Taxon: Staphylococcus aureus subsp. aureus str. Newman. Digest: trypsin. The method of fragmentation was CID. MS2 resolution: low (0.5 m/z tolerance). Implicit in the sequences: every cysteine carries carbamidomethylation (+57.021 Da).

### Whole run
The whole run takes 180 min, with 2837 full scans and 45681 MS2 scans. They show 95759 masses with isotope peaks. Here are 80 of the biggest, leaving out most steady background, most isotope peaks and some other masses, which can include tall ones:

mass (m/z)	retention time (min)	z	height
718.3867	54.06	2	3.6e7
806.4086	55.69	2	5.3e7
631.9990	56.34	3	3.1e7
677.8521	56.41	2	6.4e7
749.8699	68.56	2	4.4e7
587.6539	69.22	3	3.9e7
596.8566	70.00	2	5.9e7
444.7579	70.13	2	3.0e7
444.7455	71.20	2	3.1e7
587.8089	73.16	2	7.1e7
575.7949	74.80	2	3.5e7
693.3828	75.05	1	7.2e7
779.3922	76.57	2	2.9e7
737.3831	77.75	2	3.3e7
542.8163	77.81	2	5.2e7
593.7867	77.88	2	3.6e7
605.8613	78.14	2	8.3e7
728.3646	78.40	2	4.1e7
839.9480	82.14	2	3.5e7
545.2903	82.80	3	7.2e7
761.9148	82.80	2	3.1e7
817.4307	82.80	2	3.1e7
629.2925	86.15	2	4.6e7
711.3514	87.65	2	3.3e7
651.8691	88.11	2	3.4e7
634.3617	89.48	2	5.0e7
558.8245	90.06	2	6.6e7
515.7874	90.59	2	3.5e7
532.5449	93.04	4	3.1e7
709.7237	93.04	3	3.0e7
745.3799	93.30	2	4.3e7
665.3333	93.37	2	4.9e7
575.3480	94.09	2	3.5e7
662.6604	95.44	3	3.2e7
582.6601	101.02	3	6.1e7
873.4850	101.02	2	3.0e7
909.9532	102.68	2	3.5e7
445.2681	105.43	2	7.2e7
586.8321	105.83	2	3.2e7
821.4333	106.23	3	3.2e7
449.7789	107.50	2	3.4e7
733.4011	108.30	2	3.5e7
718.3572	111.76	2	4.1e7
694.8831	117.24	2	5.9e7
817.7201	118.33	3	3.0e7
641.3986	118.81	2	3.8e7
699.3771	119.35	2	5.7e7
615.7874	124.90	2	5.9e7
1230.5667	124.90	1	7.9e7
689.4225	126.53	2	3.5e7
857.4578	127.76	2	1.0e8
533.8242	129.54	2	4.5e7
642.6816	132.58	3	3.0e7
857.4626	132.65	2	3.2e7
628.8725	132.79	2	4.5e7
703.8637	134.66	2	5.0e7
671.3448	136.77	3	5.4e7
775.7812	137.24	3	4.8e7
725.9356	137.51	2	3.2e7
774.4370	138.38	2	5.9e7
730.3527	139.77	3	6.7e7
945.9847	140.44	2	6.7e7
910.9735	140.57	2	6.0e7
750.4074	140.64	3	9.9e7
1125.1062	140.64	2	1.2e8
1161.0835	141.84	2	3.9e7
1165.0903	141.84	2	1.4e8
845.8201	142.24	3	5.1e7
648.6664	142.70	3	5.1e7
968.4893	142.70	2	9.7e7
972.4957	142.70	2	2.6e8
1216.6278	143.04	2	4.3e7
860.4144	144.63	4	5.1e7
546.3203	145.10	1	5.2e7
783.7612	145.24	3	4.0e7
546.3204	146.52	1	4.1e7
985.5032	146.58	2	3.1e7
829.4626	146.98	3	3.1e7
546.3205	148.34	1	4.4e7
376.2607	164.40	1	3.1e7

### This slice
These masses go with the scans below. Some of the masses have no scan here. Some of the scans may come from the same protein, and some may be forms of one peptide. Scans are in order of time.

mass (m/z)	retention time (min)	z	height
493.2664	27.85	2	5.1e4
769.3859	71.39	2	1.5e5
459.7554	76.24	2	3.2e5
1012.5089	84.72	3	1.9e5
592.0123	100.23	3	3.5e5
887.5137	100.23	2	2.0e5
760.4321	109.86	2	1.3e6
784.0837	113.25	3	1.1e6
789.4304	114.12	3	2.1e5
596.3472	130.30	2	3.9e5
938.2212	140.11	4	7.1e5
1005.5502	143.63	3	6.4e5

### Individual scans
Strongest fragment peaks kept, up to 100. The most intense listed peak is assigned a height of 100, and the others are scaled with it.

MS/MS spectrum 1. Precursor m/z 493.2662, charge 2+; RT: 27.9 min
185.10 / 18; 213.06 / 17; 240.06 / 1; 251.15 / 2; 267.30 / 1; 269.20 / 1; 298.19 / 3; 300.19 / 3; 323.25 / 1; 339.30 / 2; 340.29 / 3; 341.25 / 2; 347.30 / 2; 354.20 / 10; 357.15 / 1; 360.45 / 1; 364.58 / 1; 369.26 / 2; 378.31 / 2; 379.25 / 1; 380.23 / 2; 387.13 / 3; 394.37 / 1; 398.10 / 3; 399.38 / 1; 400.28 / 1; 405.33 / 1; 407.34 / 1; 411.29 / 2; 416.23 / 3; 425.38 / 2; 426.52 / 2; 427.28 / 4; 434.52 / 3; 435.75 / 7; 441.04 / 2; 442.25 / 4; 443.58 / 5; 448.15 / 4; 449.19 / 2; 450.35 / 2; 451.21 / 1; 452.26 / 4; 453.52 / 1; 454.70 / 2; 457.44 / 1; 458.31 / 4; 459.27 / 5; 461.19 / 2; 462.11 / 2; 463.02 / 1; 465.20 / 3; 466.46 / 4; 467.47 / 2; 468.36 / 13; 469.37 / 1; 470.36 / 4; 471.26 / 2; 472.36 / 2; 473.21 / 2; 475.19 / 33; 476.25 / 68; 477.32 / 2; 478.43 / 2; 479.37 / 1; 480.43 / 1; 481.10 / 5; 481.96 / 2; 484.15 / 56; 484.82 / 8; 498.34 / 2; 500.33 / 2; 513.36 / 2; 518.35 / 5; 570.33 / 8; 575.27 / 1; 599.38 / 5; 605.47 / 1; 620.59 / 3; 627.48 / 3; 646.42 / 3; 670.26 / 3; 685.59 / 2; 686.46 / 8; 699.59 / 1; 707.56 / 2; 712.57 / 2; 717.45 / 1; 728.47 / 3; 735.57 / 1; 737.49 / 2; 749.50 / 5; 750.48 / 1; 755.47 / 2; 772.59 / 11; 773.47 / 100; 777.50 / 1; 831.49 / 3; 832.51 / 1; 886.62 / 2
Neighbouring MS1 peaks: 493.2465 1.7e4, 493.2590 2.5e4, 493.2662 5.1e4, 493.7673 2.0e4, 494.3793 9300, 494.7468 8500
Best match: VISSMGAANK[+8.0142] (prob. 99%)
Peak assignments: 340.29 = y3 | 468.36 = y5 | 599.38 = y6 | 686.46 = y7 | 773.47 = y8 | 213.06 = b2 | 518.35 = b5 | 646.42 = b7 | 831.49 = b9 | 369.26 = b4-H2O | 185.10 = a2 | 484.15 = precursor-H2O++ | 469.37 = y5 13C | 832.51 = b9 13C

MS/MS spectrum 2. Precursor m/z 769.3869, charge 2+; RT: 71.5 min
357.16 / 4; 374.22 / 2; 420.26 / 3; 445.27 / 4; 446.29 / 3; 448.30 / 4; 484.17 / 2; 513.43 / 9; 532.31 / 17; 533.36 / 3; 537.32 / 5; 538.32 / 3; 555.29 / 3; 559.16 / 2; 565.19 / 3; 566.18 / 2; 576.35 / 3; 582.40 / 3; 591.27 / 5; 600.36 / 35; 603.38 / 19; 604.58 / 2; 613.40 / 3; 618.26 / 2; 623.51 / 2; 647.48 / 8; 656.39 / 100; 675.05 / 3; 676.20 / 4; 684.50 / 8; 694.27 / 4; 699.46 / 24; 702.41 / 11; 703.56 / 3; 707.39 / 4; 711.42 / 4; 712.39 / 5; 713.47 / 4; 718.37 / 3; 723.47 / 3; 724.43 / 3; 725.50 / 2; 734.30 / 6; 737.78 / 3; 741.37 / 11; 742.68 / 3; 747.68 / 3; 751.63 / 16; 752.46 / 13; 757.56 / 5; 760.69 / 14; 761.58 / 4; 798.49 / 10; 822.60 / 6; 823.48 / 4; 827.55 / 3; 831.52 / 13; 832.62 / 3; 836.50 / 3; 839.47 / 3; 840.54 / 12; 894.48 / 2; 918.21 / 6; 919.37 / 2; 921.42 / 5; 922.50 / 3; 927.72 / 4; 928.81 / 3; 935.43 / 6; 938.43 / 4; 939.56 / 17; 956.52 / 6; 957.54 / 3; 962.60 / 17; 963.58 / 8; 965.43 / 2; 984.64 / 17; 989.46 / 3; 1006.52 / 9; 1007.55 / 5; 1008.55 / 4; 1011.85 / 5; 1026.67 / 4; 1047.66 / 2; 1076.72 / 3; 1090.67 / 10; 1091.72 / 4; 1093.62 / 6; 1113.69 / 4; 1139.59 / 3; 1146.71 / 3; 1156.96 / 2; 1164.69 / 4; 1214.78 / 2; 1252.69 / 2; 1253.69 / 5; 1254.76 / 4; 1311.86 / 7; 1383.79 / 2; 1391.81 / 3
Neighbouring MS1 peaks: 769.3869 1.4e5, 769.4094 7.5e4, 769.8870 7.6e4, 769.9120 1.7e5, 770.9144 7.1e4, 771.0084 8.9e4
Best match: GINYQMEVASAQVK (prob. 99%)
Peak assignments: 374.22 = y3 | 445.27 = y4 | 532.31 = y5 | 603.38 = y6 | 702.41 = y7 | 831.52 = y8 | 962.60 = y9 | 1090.67 = y10 | 1253.69 = y11 | 741.37 = y13++ | 448.30 = b4 | 576.35 = b5 | 707.39 = b6 | 836.50 = b7 | 935.43 = b8 | 1006.52 = b9 | 1093.62 = b10 | 1164.69 = b11 | 1391.81 = b13 | 989.46 = b9-NH3 | 420.26 = a4 | 684.50 = y12++ or y7-H2O | 760.69 = precursor-H2O++ | 533.36 = y5 13C | 604.58 = y6 13C | 703.56 = y7 13C | 832.62 = y8 13C | 963.58 = y9 13C | 1007.55 = b9 13C | 1091.72 = y10 13C | 1254.76 = y11 13C

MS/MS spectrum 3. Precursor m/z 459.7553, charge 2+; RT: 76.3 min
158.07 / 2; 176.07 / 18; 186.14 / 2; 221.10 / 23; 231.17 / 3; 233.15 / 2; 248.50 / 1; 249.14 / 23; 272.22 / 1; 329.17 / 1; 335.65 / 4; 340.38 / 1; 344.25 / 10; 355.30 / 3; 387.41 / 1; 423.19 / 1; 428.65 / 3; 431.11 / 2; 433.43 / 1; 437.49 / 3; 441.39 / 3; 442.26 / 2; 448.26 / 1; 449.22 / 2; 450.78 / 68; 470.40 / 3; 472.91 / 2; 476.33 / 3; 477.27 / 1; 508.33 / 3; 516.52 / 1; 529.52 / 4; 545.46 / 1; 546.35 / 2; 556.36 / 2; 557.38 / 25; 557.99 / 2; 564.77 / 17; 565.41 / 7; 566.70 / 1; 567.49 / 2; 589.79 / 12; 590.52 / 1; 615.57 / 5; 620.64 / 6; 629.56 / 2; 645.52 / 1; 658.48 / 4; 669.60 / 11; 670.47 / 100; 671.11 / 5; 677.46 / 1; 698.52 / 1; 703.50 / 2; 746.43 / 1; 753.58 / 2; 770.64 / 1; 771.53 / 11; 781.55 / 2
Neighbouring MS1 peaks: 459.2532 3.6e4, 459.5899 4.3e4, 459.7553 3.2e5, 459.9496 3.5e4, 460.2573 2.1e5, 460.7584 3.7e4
Best match: FTISDISK[+8.0142] (prob. 99%)
Peak assignments: 355.30 = y3 | 470.40 = y4 | 557.38 = y5 | 670.47 = y6 | 771.53 = y7 | 249.14 = b2 | 231.17 = b2-H2O | 344.25 = b3-H2O | 221.10 = a2 | 450.78 = precursor-H2O++

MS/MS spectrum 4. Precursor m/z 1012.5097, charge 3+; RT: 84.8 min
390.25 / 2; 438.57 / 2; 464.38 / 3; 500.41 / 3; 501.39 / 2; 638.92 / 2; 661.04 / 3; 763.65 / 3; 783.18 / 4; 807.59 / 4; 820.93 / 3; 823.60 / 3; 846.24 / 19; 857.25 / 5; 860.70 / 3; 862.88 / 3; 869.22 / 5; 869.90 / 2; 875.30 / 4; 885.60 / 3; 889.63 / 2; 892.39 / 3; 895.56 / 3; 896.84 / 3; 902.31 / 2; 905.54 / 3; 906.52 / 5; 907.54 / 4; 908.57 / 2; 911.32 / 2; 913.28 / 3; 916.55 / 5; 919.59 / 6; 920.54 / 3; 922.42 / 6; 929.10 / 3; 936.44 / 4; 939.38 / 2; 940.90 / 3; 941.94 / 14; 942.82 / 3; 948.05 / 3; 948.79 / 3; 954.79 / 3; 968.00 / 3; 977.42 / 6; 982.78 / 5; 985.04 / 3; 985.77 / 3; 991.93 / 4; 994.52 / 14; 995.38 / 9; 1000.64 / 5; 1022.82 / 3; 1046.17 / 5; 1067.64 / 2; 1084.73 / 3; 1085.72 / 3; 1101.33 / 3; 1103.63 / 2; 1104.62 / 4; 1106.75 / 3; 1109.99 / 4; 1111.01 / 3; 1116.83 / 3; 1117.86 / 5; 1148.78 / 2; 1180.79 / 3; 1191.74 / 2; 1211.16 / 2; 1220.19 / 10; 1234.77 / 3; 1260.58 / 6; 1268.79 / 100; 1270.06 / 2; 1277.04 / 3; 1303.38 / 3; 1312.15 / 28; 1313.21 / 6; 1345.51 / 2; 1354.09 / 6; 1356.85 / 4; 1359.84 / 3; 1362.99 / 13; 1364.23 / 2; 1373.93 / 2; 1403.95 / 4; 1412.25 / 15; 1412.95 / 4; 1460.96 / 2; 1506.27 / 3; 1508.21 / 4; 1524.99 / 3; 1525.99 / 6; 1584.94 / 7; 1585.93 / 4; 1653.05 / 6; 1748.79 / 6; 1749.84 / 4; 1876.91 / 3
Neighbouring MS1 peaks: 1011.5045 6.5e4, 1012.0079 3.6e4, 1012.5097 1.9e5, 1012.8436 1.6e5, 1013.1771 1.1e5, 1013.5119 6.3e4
Best match: LVVTSPGYQSFNTPHQVLYTGNSGTTTR[+10.0083] (prob. 90%)
Peak assignments: 1067.64 = y10 | 1046.17 = y19++ | 1109.99 = y20++ | 1191.74 = y21++ | 1220.19 = y22++ | 1268.79 = y23++ | 846.24 = y23+++ | 1312.15 = y24++ | 1362.99 = y25++ | 1412.25 = y26++ | 941.94 = y26+++ | 500.41 = b5 | 985.04 = b18++

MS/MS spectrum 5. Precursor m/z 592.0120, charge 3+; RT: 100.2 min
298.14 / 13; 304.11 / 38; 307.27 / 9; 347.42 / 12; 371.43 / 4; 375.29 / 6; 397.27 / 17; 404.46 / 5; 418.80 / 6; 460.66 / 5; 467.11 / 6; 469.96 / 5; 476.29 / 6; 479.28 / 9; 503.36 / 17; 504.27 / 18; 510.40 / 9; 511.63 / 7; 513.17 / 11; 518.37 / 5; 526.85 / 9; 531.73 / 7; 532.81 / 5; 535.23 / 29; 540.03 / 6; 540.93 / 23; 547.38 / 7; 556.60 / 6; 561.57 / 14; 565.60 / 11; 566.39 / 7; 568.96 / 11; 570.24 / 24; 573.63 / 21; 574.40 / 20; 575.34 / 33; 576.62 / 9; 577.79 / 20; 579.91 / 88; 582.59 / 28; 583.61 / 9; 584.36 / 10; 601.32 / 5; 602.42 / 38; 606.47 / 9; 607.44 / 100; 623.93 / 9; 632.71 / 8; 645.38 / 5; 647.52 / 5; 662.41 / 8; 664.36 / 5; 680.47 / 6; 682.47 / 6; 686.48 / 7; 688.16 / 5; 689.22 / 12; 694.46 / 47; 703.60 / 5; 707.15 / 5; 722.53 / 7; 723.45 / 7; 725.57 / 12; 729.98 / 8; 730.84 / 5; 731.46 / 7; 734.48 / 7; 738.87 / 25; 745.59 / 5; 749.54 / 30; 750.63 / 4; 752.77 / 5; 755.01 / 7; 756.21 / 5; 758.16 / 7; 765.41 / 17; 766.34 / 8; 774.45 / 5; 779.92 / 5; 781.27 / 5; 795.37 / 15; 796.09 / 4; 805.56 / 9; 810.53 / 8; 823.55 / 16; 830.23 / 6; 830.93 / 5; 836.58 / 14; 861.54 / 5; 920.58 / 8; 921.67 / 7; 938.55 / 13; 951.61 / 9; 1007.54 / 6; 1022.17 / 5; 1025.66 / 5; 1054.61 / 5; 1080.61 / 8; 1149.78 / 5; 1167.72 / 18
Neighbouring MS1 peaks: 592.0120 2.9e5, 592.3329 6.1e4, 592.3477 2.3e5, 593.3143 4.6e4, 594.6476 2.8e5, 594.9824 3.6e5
Best match: K[+8.0142]GIPVVFSDESPIVIR[+10.0083] (prob. 99%)
Peak assignments: 298.14 = y2 | 397.27 = y3 | 510.40 = y4 | 607.44 = y5 | 304.11 = y5++ | 694.46 = y6 | 823.55 = y7 | 938.55 = y8 | 469.96 = y8++ | 1025.66 = y9 | 513.17 = y9++ | 734.48 = y13++ | 307.27 = b3 | 503.36 = b5 | 602.42 = b6 | 749.54 = b7 | 836.58 = b8 | 418.80 = b8++ | 951.61 = b9 | 476.29 = b9++ | 1080.61 = b10 | 540.93 = b10++ | 1167.72 = b11 | 738.87 = b14++ | 795.37 = b15++ | 725.57 = y13-H2O++ | 731.46 = b7-H2O | 575.34 = b11-H2O++ | 623.93 = b12-H2O++ | 584.36 = b11++ or b6-H2O | 750.63 = b7 13C

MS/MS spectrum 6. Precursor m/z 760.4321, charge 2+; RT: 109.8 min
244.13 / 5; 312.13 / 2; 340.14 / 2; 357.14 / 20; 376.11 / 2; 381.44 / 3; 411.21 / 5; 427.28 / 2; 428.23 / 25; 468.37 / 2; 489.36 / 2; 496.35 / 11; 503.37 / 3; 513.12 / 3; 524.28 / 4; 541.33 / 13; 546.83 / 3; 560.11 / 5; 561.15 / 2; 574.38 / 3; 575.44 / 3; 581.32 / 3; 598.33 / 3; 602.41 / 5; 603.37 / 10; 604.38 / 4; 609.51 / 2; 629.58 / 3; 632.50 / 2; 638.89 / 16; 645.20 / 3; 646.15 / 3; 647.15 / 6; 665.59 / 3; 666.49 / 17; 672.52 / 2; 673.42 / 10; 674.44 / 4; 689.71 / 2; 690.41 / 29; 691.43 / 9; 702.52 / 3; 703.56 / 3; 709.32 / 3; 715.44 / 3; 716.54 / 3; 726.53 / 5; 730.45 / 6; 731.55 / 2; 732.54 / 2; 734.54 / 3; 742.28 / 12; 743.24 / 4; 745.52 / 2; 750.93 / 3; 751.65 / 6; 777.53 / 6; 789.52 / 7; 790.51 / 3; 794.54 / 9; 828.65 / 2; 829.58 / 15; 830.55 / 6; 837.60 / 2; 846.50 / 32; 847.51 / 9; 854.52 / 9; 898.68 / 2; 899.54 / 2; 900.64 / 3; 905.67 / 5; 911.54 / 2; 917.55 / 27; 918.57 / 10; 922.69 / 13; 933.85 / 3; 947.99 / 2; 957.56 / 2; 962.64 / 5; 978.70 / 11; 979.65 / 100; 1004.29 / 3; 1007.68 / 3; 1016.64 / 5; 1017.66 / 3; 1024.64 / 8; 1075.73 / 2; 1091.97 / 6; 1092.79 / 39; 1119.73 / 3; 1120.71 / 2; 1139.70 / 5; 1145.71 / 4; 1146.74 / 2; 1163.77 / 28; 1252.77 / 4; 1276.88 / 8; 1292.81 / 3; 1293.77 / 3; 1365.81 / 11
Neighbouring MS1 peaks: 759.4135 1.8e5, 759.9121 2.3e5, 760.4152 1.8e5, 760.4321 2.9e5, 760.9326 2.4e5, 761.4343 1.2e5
Best match: NELAIGQQGLDLLK[+8.0142] (prob. 99%)
Peak assignments: 381.44 = y3 | 496.35 = y4 | 609.51 = y5 | 666.49 = y6 | 794.54 = y7 | 922.69 = y8 | 979.65 = y9 | 1092.79 = y10 | 1163.77 = y11 | 1276.88 = y12 | 638.89 = y12++ | 244.13 = b2 | 357.14 = b3 | 428.23 = b4 | 541.33 = b5 | 598.33 = b6 | 726.53 = b7 | 854.52 = b8 | 911.54 = b9 | 1024.64 = b10 | 1139.70 = b11 | 1252.77 = b12 | 1365.81 = b13 | 777.53 = y7-NH3 | 905.67 = y8-NH3 | 962.64 = y9-NH3 | 1075.73 = y10-NH3 | 1145.71 = y11-H2O | 340.14 = b3-NH3 | 411.21 = b4-NH3 | 524.28 = b5-NH3 | 581.32 = b6-NH3 | 1007.68 = b10-NH3

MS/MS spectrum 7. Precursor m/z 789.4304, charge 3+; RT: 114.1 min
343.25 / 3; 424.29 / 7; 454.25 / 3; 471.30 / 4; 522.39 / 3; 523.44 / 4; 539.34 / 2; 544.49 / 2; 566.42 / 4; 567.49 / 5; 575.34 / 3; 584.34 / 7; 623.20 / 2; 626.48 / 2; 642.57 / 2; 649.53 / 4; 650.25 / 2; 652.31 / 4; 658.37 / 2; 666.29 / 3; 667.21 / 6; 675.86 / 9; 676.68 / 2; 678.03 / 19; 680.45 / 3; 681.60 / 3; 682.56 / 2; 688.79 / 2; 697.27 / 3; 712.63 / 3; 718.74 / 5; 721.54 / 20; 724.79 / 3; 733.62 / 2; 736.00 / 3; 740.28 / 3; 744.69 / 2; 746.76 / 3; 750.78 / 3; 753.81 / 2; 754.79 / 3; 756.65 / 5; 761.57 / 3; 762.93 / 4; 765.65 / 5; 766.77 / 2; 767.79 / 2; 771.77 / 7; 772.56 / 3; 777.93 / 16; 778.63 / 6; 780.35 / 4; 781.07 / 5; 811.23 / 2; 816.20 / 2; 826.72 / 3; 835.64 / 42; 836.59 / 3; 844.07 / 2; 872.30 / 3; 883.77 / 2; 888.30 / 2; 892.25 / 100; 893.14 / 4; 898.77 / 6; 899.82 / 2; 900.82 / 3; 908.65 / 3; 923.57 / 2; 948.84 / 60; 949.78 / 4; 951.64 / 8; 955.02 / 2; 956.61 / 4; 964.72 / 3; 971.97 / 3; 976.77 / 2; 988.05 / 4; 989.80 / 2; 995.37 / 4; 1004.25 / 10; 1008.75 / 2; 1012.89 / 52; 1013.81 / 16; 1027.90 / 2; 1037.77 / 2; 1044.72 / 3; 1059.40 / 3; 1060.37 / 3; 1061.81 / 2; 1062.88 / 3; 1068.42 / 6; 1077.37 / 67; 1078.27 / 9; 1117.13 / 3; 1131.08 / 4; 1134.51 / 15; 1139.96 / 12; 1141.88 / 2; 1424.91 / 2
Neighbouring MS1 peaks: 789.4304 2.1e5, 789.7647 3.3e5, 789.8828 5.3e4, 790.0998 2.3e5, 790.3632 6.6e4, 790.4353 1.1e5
Best match: VNEQIIDISGPLK[+8.0142]GEIEVPGDK[+8.0142] (prob. 99%)
Peak assignments: 424.29 = y4 | 523.44 = y5 | 652.31 = y6 | 765.65 = y7 | 951.64 = y9 | 649.53 = y12++ | 678.03 = y13++ | 721.54 = y14++ | 777.93 = y15++ | 835.64 = y16++ | 892.25 = y17++ | 948.84 = y18++ | 1012.89 = y19++ | 675.86 = y19+++ | 1077.37 = y20++ | 1134.51 = y21++ | 343.25 = b3 | 471.30 = b4 | 584.34 = b5 | 566.42 = b5-H2O | 766.77 = y7 13C

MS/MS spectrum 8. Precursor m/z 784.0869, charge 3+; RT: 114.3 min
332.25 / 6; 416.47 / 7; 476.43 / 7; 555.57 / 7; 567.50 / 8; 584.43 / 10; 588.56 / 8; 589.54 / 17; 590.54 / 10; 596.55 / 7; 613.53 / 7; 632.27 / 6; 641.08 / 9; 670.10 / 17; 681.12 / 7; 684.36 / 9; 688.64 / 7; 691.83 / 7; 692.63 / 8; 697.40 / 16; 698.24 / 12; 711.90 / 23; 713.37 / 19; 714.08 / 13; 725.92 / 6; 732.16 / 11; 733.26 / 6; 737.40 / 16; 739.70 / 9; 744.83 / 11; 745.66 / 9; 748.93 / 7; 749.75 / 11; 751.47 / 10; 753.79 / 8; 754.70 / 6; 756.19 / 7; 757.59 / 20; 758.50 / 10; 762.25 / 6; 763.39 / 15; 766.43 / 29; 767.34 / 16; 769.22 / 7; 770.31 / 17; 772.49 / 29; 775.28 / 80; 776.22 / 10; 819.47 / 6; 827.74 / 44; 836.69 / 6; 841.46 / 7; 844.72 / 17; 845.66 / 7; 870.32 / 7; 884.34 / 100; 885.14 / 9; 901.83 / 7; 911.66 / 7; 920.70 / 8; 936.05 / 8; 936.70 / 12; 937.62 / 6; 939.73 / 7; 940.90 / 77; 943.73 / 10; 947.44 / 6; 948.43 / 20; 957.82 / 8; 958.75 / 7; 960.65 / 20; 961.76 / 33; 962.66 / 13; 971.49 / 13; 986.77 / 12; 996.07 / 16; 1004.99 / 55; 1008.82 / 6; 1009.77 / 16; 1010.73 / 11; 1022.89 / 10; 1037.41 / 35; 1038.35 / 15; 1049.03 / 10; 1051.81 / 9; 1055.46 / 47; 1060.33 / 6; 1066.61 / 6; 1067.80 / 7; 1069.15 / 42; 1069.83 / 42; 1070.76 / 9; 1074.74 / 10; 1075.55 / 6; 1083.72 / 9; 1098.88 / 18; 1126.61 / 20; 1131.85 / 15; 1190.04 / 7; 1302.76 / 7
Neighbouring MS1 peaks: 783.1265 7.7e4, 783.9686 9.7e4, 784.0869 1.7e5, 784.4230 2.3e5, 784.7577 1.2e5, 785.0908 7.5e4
Relative to scan 7, this peptide measures about 16.03 Da lighter. Shifted by that mass, divided by the ion's charge: that scan's y13++ to 670.10, y15++ to 770.31, y16++ to 827.74, y17++ to 884.34, y18++ to 940.90.
Best match: VNEQIIDISGPLKGEIEVPGDK (prob. 99%)
Peak assignments: 416.47 = y4 | 757.59 = y7 | 943.73 = y9 | 670.10 = y13++ | 770.31 = y15++ | 827.74 = y16++ | 884.34 = y17++ | 940.90 = y18++ | 1004.99 = y19++ | 1069.15 = y20++ | 751.47 = y21+++ | 697.40 = b6 | 567.50 = b5-NH3 | 713.37 = y14++ or y20+++ | 758.50 = y7 13C

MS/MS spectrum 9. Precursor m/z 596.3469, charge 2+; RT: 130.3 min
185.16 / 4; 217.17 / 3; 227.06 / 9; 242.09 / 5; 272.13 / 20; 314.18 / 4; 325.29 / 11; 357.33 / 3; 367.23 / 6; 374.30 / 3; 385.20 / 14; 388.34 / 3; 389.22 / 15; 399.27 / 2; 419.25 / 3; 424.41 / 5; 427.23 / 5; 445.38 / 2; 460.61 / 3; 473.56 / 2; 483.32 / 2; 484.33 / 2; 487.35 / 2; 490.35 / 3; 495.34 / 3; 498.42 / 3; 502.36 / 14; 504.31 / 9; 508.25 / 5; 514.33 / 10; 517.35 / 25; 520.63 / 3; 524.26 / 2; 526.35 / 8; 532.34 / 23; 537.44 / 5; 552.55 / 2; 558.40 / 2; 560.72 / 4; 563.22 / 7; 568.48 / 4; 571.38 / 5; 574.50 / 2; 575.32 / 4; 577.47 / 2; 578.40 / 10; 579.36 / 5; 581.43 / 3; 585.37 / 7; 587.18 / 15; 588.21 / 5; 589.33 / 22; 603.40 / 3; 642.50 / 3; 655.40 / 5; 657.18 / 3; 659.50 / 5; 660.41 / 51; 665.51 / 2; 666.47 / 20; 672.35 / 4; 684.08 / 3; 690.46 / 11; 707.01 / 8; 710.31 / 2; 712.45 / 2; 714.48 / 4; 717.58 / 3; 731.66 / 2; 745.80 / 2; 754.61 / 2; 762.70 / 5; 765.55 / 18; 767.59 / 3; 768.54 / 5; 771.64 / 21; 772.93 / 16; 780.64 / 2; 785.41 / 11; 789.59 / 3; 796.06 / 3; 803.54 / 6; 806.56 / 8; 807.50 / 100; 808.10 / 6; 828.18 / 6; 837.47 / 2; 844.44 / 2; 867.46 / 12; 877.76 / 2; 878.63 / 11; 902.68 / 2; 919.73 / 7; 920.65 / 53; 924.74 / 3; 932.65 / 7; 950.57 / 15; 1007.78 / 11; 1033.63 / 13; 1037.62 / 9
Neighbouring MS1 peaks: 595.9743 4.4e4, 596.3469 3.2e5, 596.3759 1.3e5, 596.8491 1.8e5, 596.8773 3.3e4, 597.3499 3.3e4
Best match: SAILFASLFSK[+8.0142] (prob. 99%)
Peak assignments: 242.09 = y2 | 389.22 = y3 | 502.36 = y4 | 589.33 = y5 | 660.41 = y6 | 807.50 = y7 | 920.65 = y8 | 1033.63 = y9 | 517.35 = y9++ | 272.13 = b3 | 385.20 = b4 | 532.34 = b5 | 603.40 = b6 | 690.46 = b7 | 803.54 = b8 | 950.57 = b9 | 1037.62 = b10 | 484.33 = y4-H2O | 571.38 = y5-H2O | 367.23 = b4-H2O | 514.33 = b5-H2O | 585.37 = b6-H2O | 672.35 = b7-H2O | 785.41 = b8-H2O | 357.33 = a4 | 504.31 = a5 | 587.18 = precursor-H2O++

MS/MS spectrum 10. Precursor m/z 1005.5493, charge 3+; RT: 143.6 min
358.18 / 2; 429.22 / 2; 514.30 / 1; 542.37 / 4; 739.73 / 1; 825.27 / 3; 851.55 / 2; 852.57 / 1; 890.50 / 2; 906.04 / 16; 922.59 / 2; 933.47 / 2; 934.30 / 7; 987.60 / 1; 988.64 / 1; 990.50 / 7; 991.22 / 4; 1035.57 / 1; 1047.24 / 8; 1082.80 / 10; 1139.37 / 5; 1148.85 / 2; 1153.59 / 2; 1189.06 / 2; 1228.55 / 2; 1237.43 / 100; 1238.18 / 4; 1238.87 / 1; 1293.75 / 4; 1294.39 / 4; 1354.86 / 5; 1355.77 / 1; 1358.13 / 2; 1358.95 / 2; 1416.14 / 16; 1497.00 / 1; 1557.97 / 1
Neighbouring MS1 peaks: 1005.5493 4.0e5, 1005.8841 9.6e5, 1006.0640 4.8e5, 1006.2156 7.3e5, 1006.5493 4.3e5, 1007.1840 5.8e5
Best match: AIDELPVIALLCTQAVGTSTIK[+8.0142]DAEELK[+8.0142] (prob. 90%)
Peak assignments: 934.30 = y17++ | 990.50 = y18++ | 1047.24 = y19++ | 1082.80 = y20++ | 1139.37 = y21++ | 1237.43 = y23++ | 825.27 = y23+++ | 1293.75 = y24++ | 906.04 = y25+++ | 1416.14 = y26++ | 429.22 = b4 | 542.37 = b5 | 851.55 = b8 | 922.59 = b9 | 1148.85 = b11 | 852.57 = b8 13C

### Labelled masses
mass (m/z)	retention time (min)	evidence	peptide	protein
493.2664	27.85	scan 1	VISSMGAANK[+8.0142]	HesA/MoeB(Molybdopterin biosynthesis)/ThiF family protein (A0A0H3K8V9)
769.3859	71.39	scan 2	GINYQMEVASAQVK	aroA
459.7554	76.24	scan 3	FTISDISK[+8.0142]	HesA/MoeB(Molybdopterin biosynthesis)/ThiF family protein (A0A0H3K8V9)
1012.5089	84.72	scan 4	LVVTSPGYQSFNTPHQVLYTGNSGTTTR[+10.0083]	aroA
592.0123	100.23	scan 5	K[+8.0142]GIPVVFSDESPIVIR[+10.0083]	HesA/MoeB(Molybdopterin biosynthesis)/ThiF family protein (A0A0H3K8V9)
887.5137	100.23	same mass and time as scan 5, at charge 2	K[+8.0142]GIPVVFSDESPIVIR[+10.0083]	HesA/MoeB(Molybdopterin biosynthesis)/ThiF family protein (A0A0H3K8V9)
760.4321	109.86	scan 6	NELAIGQQGLDLLK[+8.0142]	HesA/MoeB(Molybdopterin biosynthesis)/ThiF family protein (A0A0H3K8V9)
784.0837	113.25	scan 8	VNEQIIDISGPLKGEIEVPGDK	aroA
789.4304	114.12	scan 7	VNEQIIDISGPLK[+8.0142]GEIEVPGDK[+8.0142]	aroA
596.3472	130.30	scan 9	SAILFASLFSK[+8.0142]	aroA
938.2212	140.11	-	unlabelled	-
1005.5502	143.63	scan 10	AIDELPVIALLCTQAVGTSTIK[+8.0142]DAEELK[+8.0142]	aroA

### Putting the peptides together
- Scans 1, 3, 5 and 6: 4 peptides of HesA/MoeB(Molybdopterin biosynthesis)/ThiF family protein (NWMN_1530, A0A0H3K8V9). These scans cover residues 8-21, 142-151, 157-164 and 185-200 of its 257 residues.
- Scans 2, 4, 7, 8, 9 and 10: 5 peptides of 3-phosphoshikimate 1-carboxyvinyltransferase (aroA, A6QH15). These scans cover residues 2-23, 72-99, 158-182 and 315-342 of its 432 residues.